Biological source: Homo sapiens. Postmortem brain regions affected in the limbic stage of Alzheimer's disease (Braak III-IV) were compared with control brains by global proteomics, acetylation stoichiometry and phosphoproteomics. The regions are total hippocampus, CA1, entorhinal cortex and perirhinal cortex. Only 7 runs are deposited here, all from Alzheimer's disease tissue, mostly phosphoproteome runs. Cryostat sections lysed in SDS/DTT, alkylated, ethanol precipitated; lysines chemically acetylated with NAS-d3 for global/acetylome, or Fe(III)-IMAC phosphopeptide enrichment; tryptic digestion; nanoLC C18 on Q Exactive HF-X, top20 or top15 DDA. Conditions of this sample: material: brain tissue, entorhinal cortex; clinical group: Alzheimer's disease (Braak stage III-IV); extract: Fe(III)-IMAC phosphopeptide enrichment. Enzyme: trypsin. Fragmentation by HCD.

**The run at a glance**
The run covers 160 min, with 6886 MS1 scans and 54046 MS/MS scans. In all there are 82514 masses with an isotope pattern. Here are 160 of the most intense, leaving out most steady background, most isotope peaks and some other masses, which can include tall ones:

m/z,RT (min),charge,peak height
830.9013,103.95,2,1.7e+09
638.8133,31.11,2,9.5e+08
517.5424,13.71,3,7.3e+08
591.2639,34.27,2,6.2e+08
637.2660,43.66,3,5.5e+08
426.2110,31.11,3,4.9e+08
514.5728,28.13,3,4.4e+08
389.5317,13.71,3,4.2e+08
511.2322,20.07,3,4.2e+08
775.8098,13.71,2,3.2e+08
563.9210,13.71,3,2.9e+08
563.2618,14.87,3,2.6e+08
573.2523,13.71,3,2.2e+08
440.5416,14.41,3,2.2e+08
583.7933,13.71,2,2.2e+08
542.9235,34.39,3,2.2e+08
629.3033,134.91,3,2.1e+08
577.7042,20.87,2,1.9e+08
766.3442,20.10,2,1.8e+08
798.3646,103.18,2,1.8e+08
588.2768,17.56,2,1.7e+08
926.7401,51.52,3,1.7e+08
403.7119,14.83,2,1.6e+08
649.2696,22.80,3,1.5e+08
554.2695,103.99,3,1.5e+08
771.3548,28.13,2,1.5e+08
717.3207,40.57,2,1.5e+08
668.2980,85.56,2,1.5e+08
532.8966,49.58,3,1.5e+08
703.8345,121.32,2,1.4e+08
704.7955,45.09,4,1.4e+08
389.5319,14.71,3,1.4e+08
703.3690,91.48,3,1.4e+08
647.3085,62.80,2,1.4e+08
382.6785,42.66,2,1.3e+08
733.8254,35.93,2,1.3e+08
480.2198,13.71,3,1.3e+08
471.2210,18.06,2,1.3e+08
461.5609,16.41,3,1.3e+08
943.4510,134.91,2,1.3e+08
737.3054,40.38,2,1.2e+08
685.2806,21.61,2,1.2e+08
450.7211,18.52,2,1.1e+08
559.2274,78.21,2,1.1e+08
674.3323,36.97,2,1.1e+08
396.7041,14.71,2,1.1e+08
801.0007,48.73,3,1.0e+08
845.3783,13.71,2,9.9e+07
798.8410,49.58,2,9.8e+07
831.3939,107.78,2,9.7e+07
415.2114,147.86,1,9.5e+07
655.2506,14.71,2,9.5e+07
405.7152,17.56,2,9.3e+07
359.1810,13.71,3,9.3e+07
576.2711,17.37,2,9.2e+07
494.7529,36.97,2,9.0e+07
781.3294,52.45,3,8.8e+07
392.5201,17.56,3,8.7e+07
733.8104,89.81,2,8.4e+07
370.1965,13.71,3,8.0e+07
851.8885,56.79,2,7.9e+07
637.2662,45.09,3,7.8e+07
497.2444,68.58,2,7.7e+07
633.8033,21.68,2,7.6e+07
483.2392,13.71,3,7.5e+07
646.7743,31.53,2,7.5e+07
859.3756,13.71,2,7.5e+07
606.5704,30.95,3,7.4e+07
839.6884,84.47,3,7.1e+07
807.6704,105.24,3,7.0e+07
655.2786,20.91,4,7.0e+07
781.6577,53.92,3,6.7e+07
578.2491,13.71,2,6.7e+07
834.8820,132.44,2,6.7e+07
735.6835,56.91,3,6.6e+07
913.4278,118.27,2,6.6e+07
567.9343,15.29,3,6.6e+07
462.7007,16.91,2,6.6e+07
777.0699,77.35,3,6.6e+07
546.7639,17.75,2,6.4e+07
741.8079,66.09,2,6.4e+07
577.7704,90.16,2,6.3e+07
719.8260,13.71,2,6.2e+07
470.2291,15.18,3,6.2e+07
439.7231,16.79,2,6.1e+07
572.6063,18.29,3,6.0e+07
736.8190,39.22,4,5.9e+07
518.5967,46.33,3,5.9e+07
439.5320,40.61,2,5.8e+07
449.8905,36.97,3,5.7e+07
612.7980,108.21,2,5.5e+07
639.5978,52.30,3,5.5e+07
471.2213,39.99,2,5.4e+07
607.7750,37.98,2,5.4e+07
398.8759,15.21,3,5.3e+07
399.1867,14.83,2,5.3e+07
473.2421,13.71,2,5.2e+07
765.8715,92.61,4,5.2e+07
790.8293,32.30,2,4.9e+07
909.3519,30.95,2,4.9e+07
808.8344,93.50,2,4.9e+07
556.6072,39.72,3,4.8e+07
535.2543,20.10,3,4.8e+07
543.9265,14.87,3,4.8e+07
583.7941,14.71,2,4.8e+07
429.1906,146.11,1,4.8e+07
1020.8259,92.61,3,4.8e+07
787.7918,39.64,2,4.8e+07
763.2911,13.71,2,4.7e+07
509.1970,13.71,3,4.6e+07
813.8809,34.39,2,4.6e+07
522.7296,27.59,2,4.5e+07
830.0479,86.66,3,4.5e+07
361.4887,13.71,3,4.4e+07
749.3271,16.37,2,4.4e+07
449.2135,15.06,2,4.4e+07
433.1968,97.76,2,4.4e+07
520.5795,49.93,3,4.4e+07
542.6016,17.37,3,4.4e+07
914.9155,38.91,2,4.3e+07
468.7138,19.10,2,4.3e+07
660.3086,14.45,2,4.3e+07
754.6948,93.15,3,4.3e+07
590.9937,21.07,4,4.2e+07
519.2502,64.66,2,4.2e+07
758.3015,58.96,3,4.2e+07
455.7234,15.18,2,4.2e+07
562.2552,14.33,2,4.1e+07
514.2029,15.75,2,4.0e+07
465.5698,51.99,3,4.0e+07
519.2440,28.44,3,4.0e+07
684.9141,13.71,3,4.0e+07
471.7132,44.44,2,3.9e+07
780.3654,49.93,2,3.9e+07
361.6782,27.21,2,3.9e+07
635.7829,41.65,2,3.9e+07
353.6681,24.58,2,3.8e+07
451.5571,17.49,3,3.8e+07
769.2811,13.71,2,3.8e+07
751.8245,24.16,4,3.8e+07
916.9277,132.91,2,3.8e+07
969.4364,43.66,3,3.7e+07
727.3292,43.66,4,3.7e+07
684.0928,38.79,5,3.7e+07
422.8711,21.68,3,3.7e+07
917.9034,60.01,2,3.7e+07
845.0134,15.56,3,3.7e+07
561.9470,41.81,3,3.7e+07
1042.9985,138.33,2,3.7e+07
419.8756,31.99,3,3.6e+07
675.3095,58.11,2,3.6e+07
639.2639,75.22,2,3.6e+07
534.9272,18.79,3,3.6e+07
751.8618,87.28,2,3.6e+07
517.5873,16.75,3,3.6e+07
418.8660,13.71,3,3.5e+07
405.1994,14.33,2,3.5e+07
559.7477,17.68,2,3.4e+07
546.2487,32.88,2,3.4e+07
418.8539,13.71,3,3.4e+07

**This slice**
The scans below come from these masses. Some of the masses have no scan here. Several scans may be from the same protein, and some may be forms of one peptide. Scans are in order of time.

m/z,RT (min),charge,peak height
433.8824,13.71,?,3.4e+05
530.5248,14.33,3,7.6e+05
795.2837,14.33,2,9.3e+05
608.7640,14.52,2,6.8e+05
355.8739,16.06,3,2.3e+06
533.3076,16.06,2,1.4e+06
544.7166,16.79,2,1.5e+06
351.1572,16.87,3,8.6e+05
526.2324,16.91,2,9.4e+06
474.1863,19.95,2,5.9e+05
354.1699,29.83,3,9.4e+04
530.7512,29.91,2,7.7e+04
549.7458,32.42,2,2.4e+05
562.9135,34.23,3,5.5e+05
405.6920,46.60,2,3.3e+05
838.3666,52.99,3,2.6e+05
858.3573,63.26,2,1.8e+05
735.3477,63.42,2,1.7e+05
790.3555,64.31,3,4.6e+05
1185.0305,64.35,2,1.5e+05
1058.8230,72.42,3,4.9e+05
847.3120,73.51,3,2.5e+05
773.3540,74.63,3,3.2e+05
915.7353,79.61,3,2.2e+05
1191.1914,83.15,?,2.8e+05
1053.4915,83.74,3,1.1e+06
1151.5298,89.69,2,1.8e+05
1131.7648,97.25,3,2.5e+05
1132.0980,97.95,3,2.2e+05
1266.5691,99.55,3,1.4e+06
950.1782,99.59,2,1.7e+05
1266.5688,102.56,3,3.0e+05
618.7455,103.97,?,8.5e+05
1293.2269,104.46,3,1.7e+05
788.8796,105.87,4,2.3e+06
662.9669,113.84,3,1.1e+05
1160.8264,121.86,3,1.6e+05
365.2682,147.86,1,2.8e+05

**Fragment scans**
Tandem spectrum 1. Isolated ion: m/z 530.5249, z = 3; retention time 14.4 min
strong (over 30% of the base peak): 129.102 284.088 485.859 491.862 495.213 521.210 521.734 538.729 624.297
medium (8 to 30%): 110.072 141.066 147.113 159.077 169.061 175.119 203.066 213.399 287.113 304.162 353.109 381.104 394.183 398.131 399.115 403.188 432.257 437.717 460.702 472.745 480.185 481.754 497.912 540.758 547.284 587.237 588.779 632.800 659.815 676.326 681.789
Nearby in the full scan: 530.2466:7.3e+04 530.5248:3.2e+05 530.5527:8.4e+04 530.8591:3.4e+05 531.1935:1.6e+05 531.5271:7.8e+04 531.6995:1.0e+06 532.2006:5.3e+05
Assignments:
mz,ion
538.73,y_9-H3PO4 2+
495.21,y_8-H3PO4 2+
284.09,b_3-NH3
169.06,b_2-NH3
547.28,y_4
394.18,y_6-H2O 2+
676.33,y_5
399.12,b_4-NH3
175.12,y_1
403.19,y_6 2+
398.13,b_4-H2O
304.16,y_2
460.70,y_7 2+
432.26,y_3
Matches:
1. QGDDSS[Phospho]DEEDKER | 95%
2. QGDDS[Phospho]SDEEDKER | 5%
The fragments leave the site open.
Protein: Syntaxin-4 (STX4, Q12846)

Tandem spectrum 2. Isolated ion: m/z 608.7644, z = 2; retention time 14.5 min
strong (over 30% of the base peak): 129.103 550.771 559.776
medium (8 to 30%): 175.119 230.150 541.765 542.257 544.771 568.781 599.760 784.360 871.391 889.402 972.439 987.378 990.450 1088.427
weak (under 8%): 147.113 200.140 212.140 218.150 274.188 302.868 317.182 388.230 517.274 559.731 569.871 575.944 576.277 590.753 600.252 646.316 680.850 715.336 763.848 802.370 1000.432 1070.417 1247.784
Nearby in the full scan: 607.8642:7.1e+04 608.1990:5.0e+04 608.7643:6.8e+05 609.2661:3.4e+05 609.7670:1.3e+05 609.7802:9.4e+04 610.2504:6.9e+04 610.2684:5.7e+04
Assignments:
mz,ion
559.78,prec-H3PO4 2+
599.76,prec-H2O 2+
990.45,y_9-H3PO4
889.40,y_8-H3PO4
1088.43,y_9
987.38,y_8
175.12,y_1
230.15,b_2
802.37,y_7-H3PO4
600.25,prec-NH3 2+
646.32,y_5
715.34,y_6-H3PO4
388.23,y_3
517.27,y_4
1070.42,y_9-H2O
212.14,b_2-H2O
274.19,y_2
317.18,b_3
Matches:
1. KTSSS[Phospho]EENVR | 85%
2. KTSS[Phospho]SEENVR | 10%
The fragments leave the site open.
Protein: Metabotropic glycine receptor (GPR158, Q5T848)

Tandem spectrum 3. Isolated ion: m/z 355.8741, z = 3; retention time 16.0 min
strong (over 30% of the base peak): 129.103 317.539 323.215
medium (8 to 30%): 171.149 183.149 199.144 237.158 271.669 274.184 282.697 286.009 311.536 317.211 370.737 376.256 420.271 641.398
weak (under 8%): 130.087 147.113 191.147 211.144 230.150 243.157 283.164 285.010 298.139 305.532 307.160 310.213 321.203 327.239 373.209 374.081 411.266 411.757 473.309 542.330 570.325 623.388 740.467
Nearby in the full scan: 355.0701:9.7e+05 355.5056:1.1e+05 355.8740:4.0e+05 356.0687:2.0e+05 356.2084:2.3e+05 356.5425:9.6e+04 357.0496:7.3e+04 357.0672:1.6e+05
Assignments:
mz,ion
323.22,prec-H3PO4 3+
129.10,y_1-H2O
370.74,y_7-H3PO4 2+
641.40,y_6-H3PO4
420.27,y_8-H3PO4 2+
376.26,y_3
271.67,y_5-H3PO4 2+
237.16,y_4 2+
321.20,y_6-H3PO4 2+
147.11,y_1
211.14,b_2-NH3
542.33,y_5-H3PO4
130.09,y_1-NH3
327.24,b_3
310.21,b_3-NH3
740.47,y_7-H3PO4
411.27,b_8-H3PO4 2+
473.31,y_4
Matches:
1. KVVVS[Phospho]PTKK | 99%
Protein: Nucleolin (NCL, P19338)

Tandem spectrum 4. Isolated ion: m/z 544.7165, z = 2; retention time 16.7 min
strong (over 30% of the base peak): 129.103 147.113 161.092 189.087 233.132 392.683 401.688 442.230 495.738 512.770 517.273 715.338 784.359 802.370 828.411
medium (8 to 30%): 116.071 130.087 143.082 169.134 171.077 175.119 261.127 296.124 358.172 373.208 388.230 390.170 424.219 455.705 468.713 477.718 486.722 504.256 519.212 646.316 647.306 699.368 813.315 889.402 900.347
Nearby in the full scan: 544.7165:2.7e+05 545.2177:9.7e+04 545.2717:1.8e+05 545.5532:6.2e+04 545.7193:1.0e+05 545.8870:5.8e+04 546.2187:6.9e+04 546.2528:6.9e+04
Relative to scan 2, this peptide measures about 128.10 Da lighter. Recurring here: that scan's y_1, y_3, y_4 and y_5. Shifted by that mass: that scan's b_3 to 189.09 (b_2 here).
Assignments:
mz,ion
802.37,y_7-H3PO4
161.09,a_2
401.69,y_7-H3PO4 2+
189.09,b_2
715.34,y_6-H3PO4
517.27,y_4
358.17,y_6-H3PO4 2+
171.08,b_2-H2O
646.32,y_5
175.12,y_1
388.23,y_3
900.35,y_7
889.40,y_8-H3PO4
813.32,y_6
Matches:
1. TSSS[Phospho]EENVR | 99%
Protein: Metabotropic glycine receptor (GPR158, Q5T848)

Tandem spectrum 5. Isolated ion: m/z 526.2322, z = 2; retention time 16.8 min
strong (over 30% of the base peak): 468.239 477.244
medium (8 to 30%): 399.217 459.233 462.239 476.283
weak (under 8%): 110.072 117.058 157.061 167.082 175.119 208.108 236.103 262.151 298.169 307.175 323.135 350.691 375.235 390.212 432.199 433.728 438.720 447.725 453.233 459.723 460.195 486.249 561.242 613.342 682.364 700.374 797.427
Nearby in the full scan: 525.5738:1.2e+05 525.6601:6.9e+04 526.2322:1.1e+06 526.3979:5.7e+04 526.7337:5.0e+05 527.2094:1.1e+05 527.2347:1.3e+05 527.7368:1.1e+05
Assignments:
mz,ion
477.24,prec-H3PO4 2+
399.22,y_7 2+
476.28,y_4
700.37,y_6
613.34,y_5
307.18,y_5 2+
797.43,y_7
390.21,y_7-H2O 2+
375.24,y_3
175.12,y_1
262.15,y_2
433.73,y_8-H3PO4 2+
110.07,H immonium
298.17,y_5-H2O 2+
682.36,y_6-H2O
157.06,b_2-H3PO4
350.69,y_6 2+
Matches:
1. SS[Phospho]PSHTISR | 90%
2. S[Phospho]SPSHTISR | 5%
The fragments leave the site open.
Protein: Dystrobrevin alpha (DTNA, Q9Y4J8)

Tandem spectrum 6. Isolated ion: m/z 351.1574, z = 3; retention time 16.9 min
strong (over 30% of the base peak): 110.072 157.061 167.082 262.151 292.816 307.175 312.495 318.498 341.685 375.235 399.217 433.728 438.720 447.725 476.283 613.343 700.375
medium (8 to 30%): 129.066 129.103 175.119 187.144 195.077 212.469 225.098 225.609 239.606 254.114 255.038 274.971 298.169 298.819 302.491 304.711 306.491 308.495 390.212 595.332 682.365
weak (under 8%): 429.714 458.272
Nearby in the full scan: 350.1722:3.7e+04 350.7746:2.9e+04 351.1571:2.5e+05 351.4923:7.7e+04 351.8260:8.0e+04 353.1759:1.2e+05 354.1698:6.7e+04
Same neutral mass as scan 5, in a different charge state and at about the same time. Recurring here: that scan's y_1, y_2, y_3, y_4, y_5, y_5 2+, y_6 and y_7 2+.
Assignments:
mz,ion
476.28,y_4
157.06,b_2-H3PO4
307.18,y_5 2+
399.22,y_7 2+
341.69,y_6-H2O 2+
375.24,y_3
700.38,y_6
262.15,y_2
110.07,H immonium
433.73,y_8-H3PO4 2+
318.50,prec-H3PO4 3+
613.34,y_5
298.17,y_5-H2O 2+
255.04,b_2
175.12,y_1
390.21,y_7-H2O 2+
225.10,internal-SH
239.61,b_5-H3PO4 2+
595.33,y_5-H2O
682.37,y_6-H2O
254.11,b_3-H3PO4
458.27,y_4-H2O
Matches:
1. SS[Phospho]PSHTISR | 90%
2. S[Phospho]SPSHTISR | 5%
The fragments leave the site open.
Protein: Dystrobrevin alpha (DTNA, Q9Y4J8)

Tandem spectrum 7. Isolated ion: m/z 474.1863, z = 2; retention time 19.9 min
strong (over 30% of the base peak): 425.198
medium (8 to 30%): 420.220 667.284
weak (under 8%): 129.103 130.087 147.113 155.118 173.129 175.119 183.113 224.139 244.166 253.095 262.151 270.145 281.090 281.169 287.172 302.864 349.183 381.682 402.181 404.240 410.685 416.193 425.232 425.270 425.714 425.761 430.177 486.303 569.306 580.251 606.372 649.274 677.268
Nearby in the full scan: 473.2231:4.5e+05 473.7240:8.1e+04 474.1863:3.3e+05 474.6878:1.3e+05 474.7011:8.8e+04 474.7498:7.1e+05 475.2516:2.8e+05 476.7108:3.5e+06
Assignments:
mz,ion
425.20,prec-H3PO4 2+
667.28,y_6
420.22,y_4
580.25,y_5
349.18,y_3
253.10,a_2
175.12,y_1
270.15,b_3-H3PO4
381.68,y_7-H2O 2+
183.11,b_2-H3PO4
262.15,y_2
430.18,b_4-H3PO4
281.09,b_2
649.27,y_6-H2O
Matches:
1. S[Phospho]LSC[Carbamidomethyl]ASSR | 98%
Protein: Dystrobrevin alpha (DTNA, Q9Y4J8)

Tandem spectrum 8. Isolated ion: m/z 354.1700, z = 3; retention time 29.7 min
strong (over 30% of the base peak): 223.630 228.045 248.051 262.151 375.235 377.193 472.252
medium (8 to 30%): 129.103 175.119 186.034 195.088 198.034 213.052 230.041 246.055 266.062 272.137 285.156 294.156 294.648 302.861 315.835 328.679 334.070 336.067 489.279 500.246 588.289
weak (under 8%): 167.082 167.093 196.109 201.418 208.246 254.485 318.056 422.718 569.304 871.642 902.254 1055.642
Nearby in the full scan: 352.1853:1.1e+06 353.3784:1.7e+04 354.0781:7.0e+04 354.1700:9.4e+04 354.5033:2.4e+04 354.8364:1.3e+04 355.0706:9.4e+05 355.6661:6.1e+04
Assignments:
mz,ion
472.25,y_4-NH3
262.15,y_2
377.19,b_4-H3PO4
375.24,y_3
195.09,b_2
175.12,y_1
294.16,b_3
588.29,b_6-H3PO4
294.65,b_6-H3PO4 2+
489.28,y_4
285.16,y_5-NH3 2+
569.30,y_5-NH3
167.09,a_2
Matches:
1. GHVT[Phospho]PNLSR | 99%
Protein: Protein Aster-A (GRAMD1A, Q96CP6)

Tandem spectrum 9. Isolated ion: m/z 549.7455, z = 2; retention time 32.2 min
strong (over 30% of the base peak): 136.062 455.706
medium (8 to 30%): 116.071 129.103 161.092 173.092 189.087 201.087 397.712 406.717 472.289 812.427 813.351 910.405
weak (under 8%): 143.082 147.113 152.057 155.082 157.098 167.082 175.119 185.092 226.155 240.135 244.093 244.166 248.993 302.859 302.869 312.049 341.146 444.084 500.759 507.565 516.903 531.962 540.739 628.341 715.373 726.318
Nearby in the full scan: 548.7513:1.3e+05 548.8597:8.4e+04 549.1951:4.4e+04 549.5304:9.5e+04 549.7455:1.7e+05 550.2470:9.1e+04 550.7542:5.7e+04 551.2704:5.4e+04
Assignments:
mz,ion
455.71,y_8 2+
910.41,y_8
472.29,y_4
406.72,y_8-H3PO4 2+
161.09,a_2
812.43,y_8-H3PO4
189.09,b_2
813.35,y_7
185.09,internal-PS
175.12,y_1
500.76,prec-H3PO4 2+
715.37,y_7-H3PO4
157.10,internal-PS-CO
726.32,y_6
628.34,y_6-H3PO4
167.08,internal-PS-H2O
540.74,prec-H2O 2+
Matches:
1. STPSSS[Phospho]PSLR | 70%
2. STPSS[Phospho]SPSLR | 30%
The fragments leave the site open.
Protein: Protein Aster-A (GRAMD1A, Q96CP6)

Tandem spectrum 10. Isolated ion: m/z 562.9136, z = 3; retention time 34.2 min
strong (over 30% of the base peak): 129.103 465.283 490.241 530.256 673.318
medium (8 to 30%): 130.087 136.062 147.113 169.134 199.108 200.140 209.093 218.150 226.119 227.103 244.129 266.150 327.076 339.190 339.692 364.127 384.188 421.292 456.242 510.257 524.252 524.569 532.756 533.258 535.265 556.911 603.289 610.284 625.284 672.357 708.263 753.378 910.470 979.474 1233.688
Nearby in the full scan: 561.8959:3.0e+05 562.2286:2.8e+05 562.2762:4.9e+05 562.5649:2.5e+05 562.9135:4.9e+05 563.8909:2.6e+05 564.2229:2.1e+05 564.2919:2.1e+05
Assignments:
mz,ion
129.10,y_1-H2O
673.32,y_12-H3PO4 2+
490.24,y_8 2+
530.26,prec-H3PO4 3+
979.47,y_8
147.11,y_1
603.29,y_10 2+
227.10,b_2-NH3
226.12,b_2-H2O
610.28,b_6-H3PO4
200.14,internal-KA
524.57,y_13 3+
130.09,y_1-NH3
244.13,b_2
384.19,b_4-H3PO4
625.28,y_5
753.38,y_6
708.26,b_6
510.26,y_4
556.91,prec-H2O 3+
Matches:
1. DKAS[Phospho]PEPEKDFSEK | 99%
Protein: MYND-type zinc finger-containing chromatin reader ZMYND8 (ZMYND8, Q9ULU4)

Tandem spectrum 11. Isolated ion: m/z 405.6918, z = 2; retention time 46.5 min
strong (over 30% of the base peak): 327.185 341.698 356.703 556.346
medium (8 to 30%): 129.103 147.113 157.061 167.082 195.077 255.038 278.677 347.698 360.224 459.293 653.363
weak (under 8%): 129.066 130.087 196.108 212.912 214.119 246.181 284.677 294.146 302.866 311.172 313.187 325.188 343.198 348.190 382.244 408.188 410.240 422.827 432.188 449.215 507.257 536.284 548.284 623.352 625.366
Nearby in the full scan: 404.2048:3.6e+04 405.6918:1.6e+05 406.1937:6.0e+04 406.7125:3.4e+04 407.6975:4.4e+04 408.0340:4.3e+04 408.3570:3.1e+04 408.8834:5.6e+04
Assignments:
mz,ion
356.70,prec-H3PO4 2+
556.35,y_5
157.06,b_2-H3PO4
459.29,y_4
278.68,y_5 2+
255.04,b_2
147.11,y_1
129.10,y_1-H2O
360.22,y_3
311.17,internal-PVN
130.09,y_1-NH3
410.24,internal-PVNV
246.18,y_2
313.19,y_6-H3PO4 2+
625.37,y_6-H3PO4
343.20,y_3-NH3
214.12,internal-VN
Matches:
1. SS[Phospho]PVNVK | 90%
2. S[Phospho]SPVNVK | 10%
The fragments leave the site open.
Protein: Heterogeneous nuclear ribonucleoprotein U (HNRNPU, Q00839)

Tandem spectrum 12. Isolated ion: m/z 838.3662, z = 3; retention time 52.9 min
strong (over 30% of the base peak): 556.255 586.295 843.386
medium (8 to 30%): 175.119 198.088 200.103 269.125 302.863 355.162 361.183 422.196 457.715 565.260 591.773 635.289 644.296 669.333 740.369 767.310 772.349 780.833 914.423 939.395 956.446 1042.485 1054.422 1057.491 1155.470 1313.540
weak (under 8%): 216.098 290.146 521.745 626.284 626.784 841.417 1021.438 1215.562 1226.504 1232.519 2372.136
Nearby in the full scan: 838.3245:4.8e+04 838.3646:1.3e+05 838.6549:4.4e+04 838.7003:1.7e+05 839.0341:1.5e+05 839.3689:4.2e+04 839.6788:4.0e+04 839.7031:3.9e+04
Assignments:
mz,ion
586.30,y_6
843.39,b_9
1155.47,y_11
914.42,b_10
175.12,y_1
772.35,b_8
1313.54,y_13
939.40,y_9
669.33,y_7-H3PO4
1057.49,y_11-H3PO4
740.37,y_8-H3PO4
1054.42,y_10
767.31,y_7
1042.49,b_11
361.18,y_3
355.16,internal-PEQ
198.09,internal-QS-H2O
200.10,internal-AQ
956.45,y_10-H3PO4
1215.56,y_13-H3PO4
841.42,y_9-H3PO4
1226.50,y_12
216.10,internal-QS
290.15,y_2
Matches:
1. APEQSSTAAAQSASATDTAT[Phospho]PGAADR | 98%
Protein: a variant or close relative of CaM kinase-like vesicle-associated protein (CAMKV, Q8NCB2)

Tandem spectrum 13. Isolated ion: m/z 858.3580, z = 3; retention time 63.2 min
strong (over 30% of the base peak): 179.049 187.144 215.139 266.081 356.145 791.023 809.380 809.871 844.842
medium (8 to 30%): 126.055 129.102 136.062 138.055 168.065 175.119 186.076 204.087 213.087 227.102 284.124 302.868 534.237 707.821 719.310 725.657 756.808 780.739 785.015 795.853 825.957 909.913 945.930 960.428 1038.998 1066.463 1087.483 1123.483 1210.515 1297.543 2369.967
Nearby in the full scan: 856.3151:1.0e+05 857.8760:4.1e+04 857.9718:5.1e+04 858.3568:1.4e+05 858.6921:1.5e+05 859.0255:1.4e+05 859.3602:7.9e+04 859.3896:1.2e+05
Assignments: -
Matches: not identified

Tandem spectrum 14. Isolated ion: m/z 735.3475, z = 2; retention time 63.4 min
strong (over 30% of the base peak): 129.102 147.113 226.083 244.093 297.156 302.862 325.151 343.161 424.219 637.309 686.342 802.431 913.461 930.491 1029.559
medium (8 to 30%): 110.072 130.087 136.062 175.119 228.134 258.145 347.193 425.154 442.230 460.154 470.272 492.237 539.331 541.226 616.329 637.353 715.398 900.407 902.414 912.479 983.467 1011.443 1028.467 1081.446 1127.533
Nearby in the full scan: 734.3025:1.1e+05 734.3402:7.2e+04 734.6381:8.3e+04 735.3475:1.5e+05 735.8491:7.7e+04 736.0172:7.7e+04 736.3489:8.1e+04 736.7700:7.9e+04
Assignments:
mz,ion
343.16,b_3
244.09,b_2
1029.56,y_10-H3PO4
802.43,y_8-H3PO4
930.49,y_9-H3PO4
325.15,b_3-H2O
226.08,b_2-H2O
129.10,y_1-H2O
147.11,y_1
424.22,b_4-H2O
347.19,y_3
715.40,y_7-H3PO4
442.23,b_4
1011.44,y_9-NH3
1127.53,y_10
258.15,y_2-H2O
1028.47,y_9
900.41,y_8
130.09,y_1-NH3
616.33,y_6-H3PO4
228.13,internal-VQ
Matches:
1. ENVVQSVT[Phospho]SVAEK | 95%
Protein: Gamma-synuclein (SNCG, O76070)

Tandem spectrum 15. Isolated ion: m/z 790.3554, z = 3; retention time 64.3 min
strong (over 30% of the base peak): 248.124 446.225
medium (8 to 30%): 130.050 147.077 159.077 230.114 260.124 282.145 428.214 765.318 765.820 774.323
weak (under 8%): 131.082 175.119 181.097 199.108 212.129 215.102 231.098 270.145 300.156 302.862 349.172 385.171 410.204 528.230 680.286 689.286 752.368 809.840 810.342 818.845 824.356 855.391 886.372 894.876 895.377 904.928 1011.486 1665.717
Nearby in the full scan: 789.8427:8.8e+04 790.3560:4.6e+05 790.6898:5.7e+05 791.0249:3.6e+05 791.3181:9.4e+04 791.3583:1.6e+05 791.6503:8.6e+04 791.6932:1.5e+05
Assignments:
mz,ion
446.23,y_4
248.12,y_2
147.08,y_1
282.15,internal-PTT-H2O
130.05,y_1-NH3
159.08,b_2
230.11,y_2-H2O
428.21,b_5
260.12,b_3
300.16,internal-PTT
410.20,b_5-H2O
1011.49,b_11-H3PO4
231.10,y_2-NH3
181.10,internal-TP-H2O
810.34,b_16-H2O 2+ isotope
199.11,internal-TP
131.08,a_2
349.17,y_3
818.85,b_16 2+
809.84,b_16-H2O 2+
385.17,internal-PATD
270.15,internal-ATP
528.23,internal-PATEE
Matches:
1. SATPATDGRAT[Phospho]PATEESTVPTTQ | 65%
2. SATPATDGRATPAT[Phospho]EESTVPTTQ | 10%
3. SATPATDGRATPATEES[Phospho]TVPTTQ | 5%
4. SAT[Phospho]PATDGRATPATEESTVPTTQ | 5%
The fragments leave the site open.
Protein: CaM kinase-like vesicle-associated protein (CAMKV, Q8NCB2)

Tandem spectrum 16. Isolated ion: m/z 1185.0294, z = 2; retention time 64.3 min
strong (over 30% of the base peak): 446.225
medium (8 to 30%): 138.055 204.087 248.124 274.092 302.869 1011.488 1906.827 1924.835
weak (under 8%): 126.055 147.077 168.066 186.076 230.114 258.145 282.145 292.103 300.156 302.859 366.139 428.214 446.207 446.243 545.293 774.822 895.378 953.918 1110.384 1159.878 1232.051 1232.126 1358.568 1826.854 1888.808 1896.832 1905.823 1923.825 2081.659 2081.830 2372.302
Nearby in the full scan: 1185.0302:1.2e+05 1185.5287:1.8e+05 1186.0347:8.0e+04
Assignments:
mz,ion
446.23,y_4
248.12,y_2
1011.49,b_11-H3PO4
1923.83,b_19
428.21,b_5
282.15,internal-PTT-H2O
147.08,y_1
545.29,y_5
1905.82,b_19-H2O
300.16,internal-PTT
230.11,y_2-H2O
Matches:
1. SATPATDGRAT[Phospho]PATEESTVPTTQ | 35%
2. SAT[Phospho]PATDGRATPATEESTVPTTQ | 25%
3. S[Phospho]ATPATDGRATPATEESTVPTTQ | 15%
4. SATPATDGRATPATEES[Phospho]TVPTTQ | 5%
The fragments leave the site open.
Protein: CaM kinase-like vesicle-associated protein (CAMKV, Q8NCB2)

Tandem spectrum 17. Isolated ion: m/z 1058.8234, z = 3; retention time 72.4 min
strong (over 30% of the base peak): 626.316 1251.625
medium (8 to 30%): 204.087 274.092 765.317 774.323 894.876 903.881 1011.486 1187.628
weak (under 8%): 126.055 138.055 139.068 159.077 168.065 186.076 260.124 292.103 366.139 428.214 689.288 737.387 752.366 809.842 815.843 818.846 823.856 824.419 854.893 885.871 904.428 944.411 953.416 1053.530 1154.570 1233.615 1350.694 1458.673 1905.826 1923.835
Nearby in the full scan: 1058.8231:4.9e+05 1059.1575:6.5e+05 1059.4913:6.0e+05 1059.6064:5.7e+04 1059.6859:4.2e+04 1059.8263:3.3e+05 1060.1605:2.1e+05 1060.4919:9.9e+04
Assignments:
mz,ion
1251.63,y_12
626.32,y_12 2+
1187.63,y_12-CH4SO
1011.49,b_11-H3PO4
903.88,b_18-H2O 2+
260.12,b_3
953.42,b_19-H2O 2+
824.42,y_8
818.85,b_16 2+
1923.84,b_19
1350.69,y_13
1233.62,y_12-H2O
159.08,b_2
428.21,b_5
1154.57,y_11
1053.53,y_10
1905.83,b_19-H2O
809.84,b_16-H2O 2+
737.39,y_7
Matches:
1. SATPATDGRAT[Phospho]PATEESTVPTTQSSAM[Oxidation]LATK | 65%
2. SATPAT[Phospho]DGRATPATEESTVPTTQSSAM[Oxidation]LATK | 10%
3. SATPATDGRATPAT[Phospho]EESTVPTTQSSAM[Oxidation]LATK | 10%
The fragments leave the site open.
Protein: CaM kinase-like vesicle-associated protein (CAMKV, Q8NCB2)

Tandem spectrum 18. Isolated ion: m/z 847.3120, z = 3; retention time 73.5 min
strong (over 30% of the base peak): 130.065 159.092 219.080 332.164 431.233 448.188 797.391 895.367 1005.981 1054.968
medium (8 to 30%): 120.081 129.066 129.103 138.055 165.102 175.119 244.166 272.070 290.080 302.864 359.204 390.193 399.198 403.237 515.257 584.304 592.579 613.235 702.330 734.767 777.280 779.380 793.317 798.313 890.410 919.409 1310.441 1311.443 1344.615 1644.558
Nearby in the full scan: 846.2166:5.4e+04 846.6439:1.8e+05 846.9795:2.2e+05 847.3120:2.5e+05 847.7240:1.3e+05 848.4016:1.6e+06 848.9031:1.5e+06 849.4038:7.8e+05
Assignments:
mz,ion
895.37,y_8
159.09,W immonium
797.39,y_8-H3PO4
448.19,y_8 2+
359.20,y_3
798.31,y_7
399.20,y_8-H3PO4 2+
1311.44,b_11 isotope
120.08,F immonium
175.12,y_1
290.08,b_2
613.24,y_5
1310.44,b_11
272.07,b_2-H2O
515.26,y_5-H3PO4
Matches:
1. EC[Carbamidomethyl]SEFGHSDTC[Carbamidomethyl]WM[Oxidation]PGQSS[Phospho]PSR picked at isotope +2 | 70%
2. EC[Carbamidomethyl]SEFGHSDTC[Carbamidomethyl]WM[Oxidation]PGQS[Phospho]SPSR picked at isotope +2 | 20%
The fragments leave the site open.
Protein: Isoform 2 of Protocadherin-1 (PCDH1, Q08174-2)

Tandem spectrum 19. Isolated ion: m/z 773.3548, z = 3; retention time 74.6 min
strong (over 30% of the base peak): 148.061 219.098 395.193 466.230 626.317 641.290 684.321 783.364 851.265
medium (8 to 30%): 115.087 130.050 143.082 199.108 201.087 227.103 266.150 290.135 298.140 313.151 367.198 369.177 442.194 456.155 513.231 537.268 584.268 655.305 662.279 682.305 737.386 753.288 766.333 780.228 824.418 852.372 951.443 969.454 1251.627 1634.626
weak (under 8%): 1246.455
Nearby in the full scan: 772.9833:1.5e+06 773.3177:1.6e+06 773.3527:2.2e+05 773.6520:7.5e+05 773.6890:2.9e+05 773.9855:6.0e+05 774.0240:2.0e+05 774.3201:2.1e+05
Assignments:
mz,ion
626.32,y_12 2+
1251.63,y_12
824.42,y_8
969.45,b_10-H3PO4
682.31,b_7-H3PO4
737.39,y_7
Matches:
1. AT[Phospho]PATEESTVPTTQSSAM[Oxidation]LATK | 35%
2. ATPAT[Phospho]EESTVPTTQSSAM[Oxidation]LATK | 10%
3. ATPATEES[Phospho]TVPTTQSSAM[Oxidation]LATK | 10%
The fragments leave the site open.
Protein: CaM kinase-like vesicle-associated protein (CAMKV, Q8NCB2), if the peptide is right

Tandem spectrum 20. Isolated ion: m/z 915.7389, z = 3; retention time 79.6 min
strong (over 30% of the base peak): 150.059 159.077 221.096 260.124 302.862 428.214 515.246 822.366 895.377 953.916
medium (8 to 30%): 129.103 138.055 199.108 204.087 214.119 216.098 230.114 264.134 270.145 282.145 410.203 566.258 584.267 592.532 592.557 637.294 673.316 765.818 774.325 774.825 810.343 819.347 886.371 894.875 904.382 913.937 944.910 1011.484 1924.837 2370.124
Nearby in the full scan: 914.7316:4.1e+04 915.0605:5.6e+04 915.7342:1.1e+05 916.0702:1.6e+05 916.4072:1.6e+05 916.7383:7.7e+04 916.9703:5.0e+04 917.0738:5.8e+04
Assignments:
mz,ion
822.37,y_8
150.06,y_1
221.10,y_2
159.08,b_2
428.21,b_5
515.25,internal-PTTQS
260.12,b_3
953.92,b_19-NH3 2+
410.20,b_5-H2O
1011.48,b_11-H3PO4
904.38,b_18-NH3 2+
270.15,internal-ATP
216.10,internal-QS
230.11,internal-TQ
199.11,internal-TP
Matches:
1. SATPATDGRAT[Phospho]PATEESTVPTTQSSAM | 50%
2. SATPATDGRATPATEES[Phospho]TVPTTQSSAM | 20%
3. SATPATDGRATPATEEST[Phospho]VPTTQSSAM | 10%
4. SATPATDGRATPAT[Phospho]EESTVPTTQSSAM | 10%
The fragments leave the site open.
Protein: CaM kinase-like vesicle-associated protein (CAMKV, Q8NCB2)

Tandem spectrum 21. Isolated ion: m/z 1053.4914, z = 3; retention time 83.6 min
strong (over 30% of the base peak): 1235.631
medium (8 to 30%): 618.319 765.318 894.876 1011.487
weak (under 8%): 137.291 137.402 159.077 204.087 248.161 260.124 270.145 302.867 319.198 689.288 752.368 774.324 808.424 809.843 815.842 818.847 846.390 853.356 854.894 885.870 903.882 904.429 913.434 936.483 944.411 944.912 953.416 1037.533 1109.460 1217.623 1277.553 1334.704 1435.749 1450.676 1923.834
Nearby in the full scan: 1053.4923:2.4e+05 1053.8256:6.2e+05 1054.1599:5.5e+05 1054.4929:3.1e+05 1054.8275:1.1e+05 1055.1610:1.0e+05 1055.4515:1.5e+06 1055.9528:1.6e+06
Assignments:
mz,ion
1235.63,y_12
618.32,y_12 2+
1011.49,b_11-H3PO4
903.88,b_18-H2O 2+
953.42,b_19-H2O 2+
818.85,b_16 2+
260.12,b_3
159.08,b_2
1923.83,b_19
1334.70,y_13
808.42,y_8
1037.53,y_10
319.20,y_3
270.15,internal-ATP
1217.62,y_12-H2O
1435.75,y_14
853.36,b_17-H2O 2+
1109.46,b_11
248.16,y_2
913.43,b_19-H3PO4 2+
936.48,y_9
809.84,b_16-H2O 2+
1277.55,b_13
Matches:
1. SATPATDGRAT[Phospho]PATEESTVPTTQSSAMLATK | 65%
2. SATPAT[Phospho]DGRATPATEESTVPTTQSSAMLATK | 20%
The fragments leave the site open.
Protein: CaM kinase-like vesicle-associated protein (CAMKV, Q8NCB2)

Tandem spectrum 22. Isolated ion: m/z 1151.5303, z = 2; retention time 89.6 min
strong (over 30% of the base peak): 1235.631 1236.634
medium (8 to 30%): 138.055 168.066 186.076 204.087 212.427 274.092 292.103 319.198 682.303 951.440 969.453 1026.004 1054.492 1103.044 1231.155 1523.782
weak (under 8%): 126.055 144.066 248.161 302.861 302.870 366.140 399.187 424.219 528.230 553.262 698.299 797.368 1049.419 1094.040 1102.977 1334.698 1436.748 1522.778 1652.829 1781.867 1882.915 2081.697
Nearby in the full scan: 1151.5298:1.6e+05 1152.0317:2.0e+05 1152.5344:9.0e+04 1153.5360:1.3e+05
Assignments:
mz,ion
1236.63,y_12 isotope
1235.63,y_12
969.45,b_10-H3PO4
682.30,b_7-H3PO4
319.20,y_3
1334.70,y_13
1049.42,b_10-H2O
553.26,b_6-H3PO4
399.19,internal-PATE
248.16,y_2
1522.78,y_15
424.22,b_5-H3PO4
528.23,internal-PATEE
Matches:
1. AT[Phospho]PATEESTVPTTQSSAMLATK | 55%
2. ATPAT[Phospho]EESTVPTTQSSAMLATK | 35%
The fragments leave the site open.
Protein: CaM kinase-like vesicle-associated protein (CAMKV, Q8NCB2)

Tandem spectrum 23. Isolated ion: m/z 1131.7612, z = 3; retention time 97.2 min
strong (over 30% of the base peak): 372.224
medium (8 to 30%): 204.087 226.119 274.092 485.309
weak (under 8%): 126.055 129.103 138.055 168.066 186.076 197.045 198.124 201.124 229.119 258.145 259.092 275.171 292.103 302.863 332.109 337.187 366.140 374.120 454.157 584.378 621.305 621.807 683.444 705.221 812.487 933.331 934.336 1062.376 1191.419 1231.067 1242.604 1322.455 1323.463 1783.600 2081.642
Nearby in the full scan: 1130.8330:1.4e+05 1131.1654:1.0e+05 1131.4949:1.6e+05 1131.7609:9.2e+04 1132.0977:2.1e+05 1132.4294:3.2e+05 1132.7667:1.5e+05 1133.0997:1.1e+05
Assignments:
mz,ion
372.22,y_3
485.31,y_4
226.12,internal-PQ
1191.42,b_10
584.38,y_5
1062.38,b_9
275.17,y_2
258.15,y_2-NH3
201.12,a_2
259.09,internal-EE
1323.46,b_11 isotope
812.49,y_7
934.34,b_8 isotope
129.10,y_1-H2O
683.44,y_6
933.33,b_8
229.12,b_2
198.12,internal-PQ-CO
332.11,internal-EDS
1322.46,b_11
374.12,internal-EED
Matches:
1. EVEEDSEDEEMSEDEEDDSS[Phospho]GEEVVIPQK | 45%
2. EVEEDSEDEEMSEDEEDDS[Phospho]SGEEVVIPQK | 35%
3. EVEEDSEDEEMS[Phospho]EDEEDDSSGEEVVIPQK | 10%
The fragments leave the site open.
Protein: Nucleolin (NCL, P19338)

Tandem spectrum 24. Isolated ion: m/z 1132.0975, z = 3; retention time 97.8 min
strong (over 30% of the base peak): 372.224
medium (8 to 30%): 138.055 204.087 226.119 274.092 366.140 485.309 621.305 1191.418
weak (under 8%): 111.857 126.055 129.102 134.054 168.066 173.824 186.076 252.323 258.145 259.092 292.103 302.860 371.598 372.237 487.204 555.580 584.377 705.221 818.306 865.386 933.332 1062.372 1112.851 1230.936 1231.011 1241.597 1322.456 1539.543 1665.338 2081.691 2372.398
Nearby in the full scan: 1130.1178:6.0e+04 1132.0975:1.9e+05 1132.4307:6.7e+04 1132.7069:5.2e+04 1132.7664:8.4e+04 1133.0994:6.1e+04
Assignments:
mz,ion
372.22,y_3
485.31,y_4
226.12,internal-PQ
1191.42,b_10
933.33,b_8
1062.37,b_9
584.38,y_5
1322.46,b_11
487.20,b_4
258.15,y_2-NH3
259.09,internal-EE
129.10,y_1-H2O
818.31,b_7
Matches:
1. EVEEDSEDEEMSEDEEDDSS[Phospho]GEEVVIPQK picked at isotope +1 | 45%
2. EVEEDSEDEEMSEDEEDDS[Phospho]SGEEVVIPQK picked at isotope +1 | 35%
3. EVEEDSEDEEMS[Phospho]EDEEDDSSGEEVVIPQK picked at isotope +1 | 10%
The fragments leave the site open.
Protein: Nucleolin (NCL, P19338)

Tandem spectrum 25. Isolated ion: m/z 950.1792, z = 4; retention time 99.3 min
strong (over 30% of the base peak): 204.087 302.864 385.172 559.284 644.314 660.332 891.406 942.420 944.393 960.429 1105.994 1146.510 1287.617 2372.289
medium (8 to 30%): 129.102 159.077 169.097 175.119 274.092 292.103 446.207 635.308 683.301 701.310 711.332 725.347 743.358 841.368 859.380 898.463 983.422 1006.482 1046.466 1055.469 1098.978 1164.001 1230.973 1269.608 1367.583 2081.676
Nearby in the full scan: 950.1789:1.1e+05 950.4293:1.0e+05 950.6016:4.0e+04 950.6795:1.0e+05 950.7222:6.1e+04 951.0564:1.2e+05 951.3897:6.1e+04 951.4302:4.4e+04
Assignments:
mz,ion
559.28,y_5
660.33,y_6
942.42,b_11-H2O
960.43,b_11
385.17,internal-PATD
1105.99,y_22 2+
169.10,internal-PA
701.31,b_8
1046.47,y_21-H2O 2+
159.08,b_2
983.42,y_9
683.30,b_8-H2O
635.31,y_13-H3PO4 2+
841.37,b_10-H2O
1367.58,y_13
1055.47,y_21 2+
1269.61,y_13-H3PO4
859.38,b_10
1006.48,y_21-H3PO4 2+
175.12,y_1
Matches:
1. SATPATDGSATPATDGSVTPATDGSITPATDGS[Phospho]VTPATDR | 75%
Protein: CaM kinase-like vesicle-associated protein (CAMKV, Q8NCB2), if the peptide is right

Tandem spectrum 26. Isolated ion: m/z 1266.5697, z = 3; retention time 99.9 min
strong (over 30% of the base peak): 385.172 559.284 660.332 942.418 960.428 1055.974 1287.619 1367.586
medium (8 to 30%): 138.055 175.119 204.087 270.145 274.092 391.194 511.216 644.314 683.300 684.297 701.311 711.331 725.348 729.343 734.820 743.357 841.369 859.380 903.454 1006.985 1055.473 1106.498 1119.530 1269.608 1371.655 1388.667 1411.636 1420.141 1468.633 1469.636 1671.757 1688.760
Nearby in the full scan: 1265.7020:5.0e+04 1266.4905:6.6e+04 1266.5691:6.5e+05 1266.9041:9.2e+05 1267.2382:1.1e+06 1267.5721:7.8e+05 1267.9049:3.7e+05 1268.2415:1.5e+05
Assignments:
mz,ion
559.28,y_5
660.33,y_6
1287.62,y_13
960.43,b_11
1055.97,y_21 2+ isotope
385.17,internal-PATD
942.42,b_11-H2O
644.31,y_13 2+
1055.47,y_21 2+
701.31,b_8
1469.64,y_14 isotope
1688.76,b_19
270.15,internal-ATP
903.45,y_9
1468.63,y_14
175.12,y_1
1269.61,y_13-H2O
734.82,y_14 2+
391.19,y_3
841.37,b_10-H2O
683.30,b_8-H2O
1119.53,y_11
859.38,b_10
Matches:
1. SATPATDGSATPATDGSVTPATDGSIT[Phospho]PATDGSVTPATDR | 55%
2. SATPATDGSATPATDGSVTPATDGS[Phospho]ITPATDGSVTPATDR | 20%
3. SATPATDGSATPATDGSVTPAT[Phospho]DGSITPATDGSVTPATDR | 10%
The fragments leave the site open.
Protein: CaM kinase-like vesicle-associated protein (CAMKV, Q8NCB2)

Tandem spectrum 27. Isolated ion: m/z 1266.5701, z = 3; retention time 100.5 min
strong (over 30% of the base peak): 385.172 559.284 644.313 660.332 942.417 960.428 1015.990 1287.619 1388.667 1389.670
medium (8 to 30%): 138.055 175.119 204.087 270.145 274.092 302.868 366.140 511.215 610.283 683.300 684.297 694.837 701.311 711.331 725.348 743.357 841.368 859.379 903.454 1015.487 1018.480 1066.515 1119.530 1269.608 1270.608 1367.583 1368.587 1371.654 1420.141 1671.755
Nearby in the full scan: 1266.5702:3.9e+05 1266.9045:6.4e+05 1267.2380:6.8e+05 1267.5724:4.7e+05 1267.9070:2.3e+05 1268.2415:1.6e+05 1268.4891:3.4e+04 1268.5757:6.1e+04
Assignments:
mz,ion
559.28,y_5
1287.62,y_13
660.33,y_6
644.31,y_13 2+
1389.67,y_14 isotope
1388.67,y_14
942.42,b_11-H2O
385.17,internal-PATD
960.43,b_11
694.84,y_14 2+
903.45,y_9
270.15,internal-ATP
175.12,y_1
1015.49,y_21 2+
1119.53,y_11
841.37,b_10-H2O
701.31,b_8
859.38,b_10
1018.48,y_10
1270.61,y_13-H2O isotope
1269.61,y_13-H2O
683.30,b_8-H2O
Matches:
1. SATPATDGSATPATDGSVT[Phospho]PATDGSITPATDGSVTPATDR | 45%
2. SATPATDGSATPATDGS[Phospho]VTPATDGSITPATDGSVTPATDR | 25%
3. SATPATDGSATPAT[Phospho]DGSVTPATDGSITPATDGSVTPATDR | 15%
The fragments leave the site open.
Protein: CaM kinase-like vesicle-associated protein (CAMKV, Q8NCB2)

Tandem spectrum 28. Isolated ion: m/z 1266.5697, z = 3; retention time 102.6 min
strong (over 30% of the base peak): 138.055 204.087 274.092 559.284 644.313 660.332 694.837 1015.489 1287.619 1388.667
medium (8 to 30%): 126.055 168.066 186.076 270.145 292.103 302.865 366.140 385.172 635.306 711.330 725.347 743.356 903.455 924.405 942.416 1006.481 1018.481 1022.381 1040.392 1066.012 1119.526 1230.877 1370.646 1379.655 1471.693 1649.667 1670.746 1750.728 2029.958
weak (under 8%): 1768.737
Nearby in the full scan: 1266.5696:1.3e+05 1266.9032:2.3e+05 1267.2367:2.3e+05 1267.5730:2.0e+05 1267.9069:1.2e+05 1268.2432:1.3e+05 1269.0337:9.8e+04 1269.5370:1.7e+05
Assignments:
mz,ion
1287.62,y_13
1388.67,y_14
644.31,y_13 2+
660.33,y_6
1015.49,y_21 2+
559.28,y_5
694.84,y_14 2+
942.42,b_11-H3PO4
1066.01,y_22 2+
1018.48,y_10
1379.66,y_29 2+
385.17,internal-PATD
903.46,y_9
1750.73,b_19-H2O
1022.38,b_11-H2O
1119.53,y_11
635.31,y_13-H2O 2+
2029.96,y_21
1006.48,y_21-H2O 2+
1670.75,b_19-H3PO4
1040.39,b_11
270.15,internal-PAT
1370.65,y_14-H2O
1649.67,b_18-H2O
1768.74,b_19
Matches:
1. SAT[Phospho]PATDGSATPATDGSVTPATDGSITPATDGSVTPATDR | 40%
2. S[Phospho]ATPATDGSATPATDGSVTPATDGSITPATDGSVTPATDR | 20%
3. SATPATDGS[Phospho]ATPATDGSVTPATDGSITPATDGSVTPATDR | 15%
4. SATPAT[Phospho]DGSATPATDGSVTPATDGSITPATDGSVTPATDR | 10%
The fragments leave the site open.
Protein: CaM kinase-like vesicle-associated protein (CAMKV, Q8NCB2)

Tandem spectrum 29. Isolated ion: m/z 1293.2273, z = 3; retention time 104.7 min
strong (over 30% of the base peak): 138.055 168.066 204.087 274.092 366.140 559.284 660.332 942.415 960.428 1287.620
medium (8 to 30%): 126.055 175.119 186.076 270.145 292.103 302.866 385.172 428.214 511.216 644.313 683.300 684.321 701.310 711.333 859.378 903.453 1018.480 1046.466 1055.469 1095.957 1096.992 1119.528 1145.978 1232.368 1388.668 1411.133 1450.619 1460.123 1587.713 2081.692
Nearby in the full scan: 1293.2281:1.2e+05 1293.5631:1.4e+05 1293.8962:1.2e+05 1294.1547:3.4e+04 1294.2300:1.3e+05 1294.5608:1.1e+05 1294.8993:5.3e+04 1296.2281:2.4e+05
Assignments:
mz,ion
559.28,y_5
660.33,y_6
1287.62,y_13
960.43,b_11
942.42,b_11-H2O
385.17,internal-PATD
644.31,y_13 2+
903.45,y_9
1119.53,y_11
1046.47,y_21-H2O 2+
175.12,y_1
1018.48,y_10
270.15,internal-ATP
1145.98,y_22 2+
1096.99,y_22-H3PO4 2+
1587.71,b_18
1450.62,y_29-H2O 2+
1388.67,y_14
701.31,b_8
859.38,b_10
428.21,b_5
683.30,b_8-H2O
1055.47,y_21 2+
Matches:
1. SATPATDGSATPATDGSVT[Phospho]PATDGS[Phospho]ITPATDGSVTPATDR | 40%
2. SATPATDGSATPATDGSVTPAT[Phospho]DGS[Phospho]ITPATDGSVTPATDR | 30%
3. SATPATDGSATPATDGSVT[Phospho]PAT[Phospho]DGSITPATDGSVTPATDR | 10%
The fragments leave the site open.
Protein: CaM kinase-like vesicle-associated protein (CAMKV, Q8NCB2), if the peptide is right

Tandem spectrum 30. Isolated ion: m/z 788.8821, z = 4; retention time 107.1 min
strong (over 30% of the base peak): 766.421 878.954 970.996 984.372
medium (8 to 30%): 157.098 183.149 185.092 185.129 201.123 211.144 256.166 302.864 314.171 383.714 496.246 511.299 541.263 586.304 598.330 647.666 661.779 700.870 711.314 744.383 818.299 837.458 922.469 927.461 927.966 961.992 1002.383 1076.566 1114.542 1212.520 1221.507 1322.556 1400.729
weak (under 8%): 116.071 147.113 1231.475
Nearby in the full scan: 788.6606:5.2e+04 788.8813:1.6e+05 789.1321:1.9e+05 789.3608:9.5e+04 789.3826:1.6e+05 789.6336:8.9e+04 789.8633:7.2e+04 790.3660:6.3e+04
Assignments: -
Matches: no peptide assigned

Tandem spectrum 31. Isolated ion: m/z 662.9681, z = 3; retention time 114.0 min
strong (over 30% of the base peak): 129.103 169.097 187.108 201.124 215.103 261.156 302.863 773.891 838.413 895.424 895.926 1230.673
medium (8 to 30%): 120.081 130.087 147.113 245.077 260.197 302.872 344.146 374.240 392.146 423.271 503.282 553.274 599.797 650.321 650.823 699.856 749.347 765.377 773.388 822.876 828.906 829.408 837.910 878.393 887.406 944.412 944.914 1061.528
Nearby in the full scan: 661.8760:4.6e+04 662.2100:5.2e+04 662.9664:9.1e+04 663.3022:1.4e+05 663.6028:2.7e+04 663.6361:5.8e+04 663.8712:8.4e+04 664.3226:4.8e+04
Assignments:
mz,ion
215.10,b_2
187.11,a_2
261.16,y_2
129.10,y_1-H2O
201.12,internal-VT
895.42,y_15-H3PO4 2+
773.89,y_13-H3PO4 2+ isotope
344.15,b_3
392.15,internal-DEF
650.82,y_11-H3PO4 2+ isotope
374.24,y_3
944.91,y_15 2+ isotope
773.39,y_13-H3PO4 2+
245.08,internal-DE
147.11,y_1
837.91,y_14-H3PO4 2+
878.39,y_14-NH3 2+
650.32,y_11-H3PO4 2+
699.86,y_12-H3PO4 2+
120.08,F immonium
765.38,y_6
503.28,y_4
599.80,y_10-H3PO4 2+
944.41,y_15 2+
1061.53,y_9-H3PO4
130.09,y_1-NH3
Matches:
1. VDEFVTHNLS[Phospho]FDEINK | 99%
Protein: Alcohol dehydrogenase class-3 (ADH5, P11766)

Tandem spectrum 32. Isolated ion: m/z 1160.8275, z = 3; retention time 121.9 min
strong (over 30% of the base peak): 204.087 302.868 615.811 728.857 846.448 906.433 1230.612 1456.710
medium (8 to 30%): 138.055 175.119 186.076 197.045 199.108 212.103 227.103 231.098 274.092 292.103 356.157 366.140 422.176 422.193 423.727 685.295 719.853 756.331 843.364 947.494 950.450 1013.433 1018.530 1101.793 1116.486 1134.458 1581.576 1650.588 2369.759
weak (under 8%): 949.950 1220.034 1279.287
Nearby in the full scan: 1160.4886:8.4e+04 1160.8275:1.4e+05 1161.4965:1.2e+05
Assignments:
mz,ion
1230.61,y_11
846.45,y_7
906.43,y_17 2+
1456.71,y_13
615.81,y_11 2+
728.86,y_13 2+
756.33,b_7
356.16,internal-PGSN
1018.53,y_9
227.10,internal-PE
947.49,y_8
950.45,y_18 2+ isotope
685.30,b_6
292.10,b_3-H2O
843.36,b_8
1650.59,b_15-H2O
1013.43,b_10-H3PO4
719.85,y_13-H2O 2+
199.11,internal-TP
212.10,internal-NP
1581.58,b_14
175.12,y_1
423.73,y_7 2+
949.95,y_18 2+
Matches:
1. DHGFEVASTS[Phospho]PEDESPGSNPEPDATPFQEGLR picked at isotope +1 | 75%
2. DHGFEVAST[Phospho]SPEDESPGSNPEPDATPFQEGLR picked at isotope +1 | 10%
The fragments leave the site open.
Protein: Caspase-9 (CASP9, P55211)

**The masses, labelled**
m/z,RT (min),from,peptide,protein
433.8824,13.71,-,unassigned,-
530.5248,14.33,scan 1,QGDDSS[Phospho]DEEDKER (site uncertain),STX4
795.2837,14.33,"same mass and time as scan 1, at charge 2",QGDDSS[Phospho]DEEDKER (site uncertain),STX4
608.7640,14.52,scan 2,KTSSS[Phospho]EENVR (site uncertain),GPR158
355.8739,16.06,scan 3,KVVVS[Phospho]PTKK,NCL
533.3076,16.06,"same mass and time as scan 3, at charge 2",KVVVS[Phospho]PTKK,NCL
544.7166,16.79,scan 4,TSSS[Phospho]EENVR,GPR158
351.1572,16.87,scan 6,SS[Phospho]PSHTISR (site uncertain),DTNA
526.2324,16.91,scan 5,SS[Phospho]PSHTISR (site uncertain),DTNA
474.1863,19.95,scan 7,S[Phospho]LSC[Carbamidomethyl]ASSR,DTNA
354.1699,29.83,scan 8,GHVT[Phospho]PNLSR,GRAMD1A
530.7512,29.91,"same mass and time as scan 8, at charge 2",GHVT[Phospho]PNLSR,GRAMD1A
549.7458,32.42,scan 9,STPSSS[Phospho]PSLR (site uncertain),GRAMD1A
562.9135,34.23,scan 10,DKAS[Phospho]PEPEKDFSEK,ZMYND8
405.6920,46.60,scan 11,SS[Phospho]PVNVK (site uncertain),HNRNPU
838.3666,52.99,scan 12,APEQSSTAAAQSASATDTAT[Phospho]PGAADR,a variant or close relative of CAMKV
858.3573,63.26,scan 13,unassigned,-
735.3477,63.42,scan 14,ENVVQSVT[Phospho]SVAEK,SNCG
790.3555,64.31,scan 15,SATPATDGRAT[Phospho]PATEESTVPTTQ (site uncertain),CAMKV
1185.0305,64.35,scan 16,SATPATDGRAT[Phospho]PATEESTVPTTQ (site uncertain),CAMKV
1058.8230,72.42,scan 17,SATPATDGRAT[Phospho]PATEESTVPTTQSSAM[Oxidation]LATK (site uncertain),CAMKV
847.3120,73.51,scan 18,EC[Carbamidomethyl]SEFGHSDTC[Carbamidomethyl]WM[Oxidation]PGQSS[Phospho]PSR picked at isotope +2 (site uncertain),PCDH1
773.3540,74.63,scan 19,AT[Phospho]PATEESTVPTTQSSAM[Oxidation]LATK (only a guess),"CAMKV, if the peptide is right"
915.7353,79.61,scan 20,SATPATDGRAT[Phospho]PATEESTVPTTQSSAM (site uncertain),CAMKV
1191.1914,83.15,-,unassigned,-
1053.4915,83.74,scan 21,SATPATDGRAT[Phospho]PATEESTVPTTQSSAMLATK (site uncertain),CAMKV
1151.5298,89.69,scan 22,AT[Phospho]PATEESTVPTTQSSAMLATK (site uncertain),CAMKV
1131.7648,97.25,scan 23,EVEEDSEDEEMSEDEEDDSS[Phospho]GEEVVIPQK (site uncertain),NCL
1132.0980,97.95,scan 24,EVEEDSEDEEMSEDEEDDSS[Phospho]GEEVVIPQK picked at isotope +1 (site uncertain),NCL
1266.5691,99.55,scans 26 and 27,SATPATDGSATPATDGSVTPATDGSIT[Phospho]PATDGSVTPATDR (site uncertain),CAMKV
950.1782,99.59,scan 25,SATPATDGSATPATDGSVTPATDGSITPATDGS[Phospho]VTPATDR (uncertain),"CAMKV, if the peptide is right"
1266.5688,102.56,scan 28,SAT[Phospho]PATDGSATPATDGSVTPATDGSITPATDGSVTPATDR (site uncertain),CAMKV
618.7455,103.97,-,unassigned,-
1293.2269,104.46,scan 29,SATPATDGSATPATDGSVT[Phospho]PATDGS[Phospho]ITPATDGSVTPATDR (only a guess),"CAMKV, if the peptide is right"
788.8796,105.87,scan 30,unassigned,-
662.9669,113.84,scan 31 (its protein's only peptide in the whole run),VDEFVTHNLS[Phospho]FDEINK,ADH5 (rests on one peptide)
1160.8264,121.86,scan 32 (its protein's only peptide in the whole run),DHGFEVASTS[Phospho]PEDESPGSNPEPDATPFQEGLR picked at isotope +1 (site uncertain),CASP9 (rests on one peptide)
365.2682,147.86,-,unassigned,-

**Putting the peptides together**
- Scans 2 and 4: 2 peptides of Metabotropic glycine receptor (GPR158, Q5T848). These scans cover residues 1143-1152 of its 1215 residues.
- Scans 3, 23 and 24: 2 peptides of Nucleolin (NCL, P19338). These scans cover residues 23-51 and 63-71 of its 710 residues.
- Scans 5, 6 and 7: 2 peptides of Dystrobrevin alpha (DTNA, Q9Y4J8). These scans cover residues 306-313 and 563-571 of its 743 residues.
- Scans 8 and 9: 2 peptides of Protein Aster-A (GRAMD1A, Q96CP6). These scans cover residues 11-20 and 274-282 of its 724 residues.
- Scans 12, 15, 16, 17, 20, 21, 22, 26, 27 and 28: 6 peptides of CaM kinase-like vesicle-associated protein (CAMKV, Q8NCB2) or of its close relatives. Scans 19, 25 and 29 may belong here too.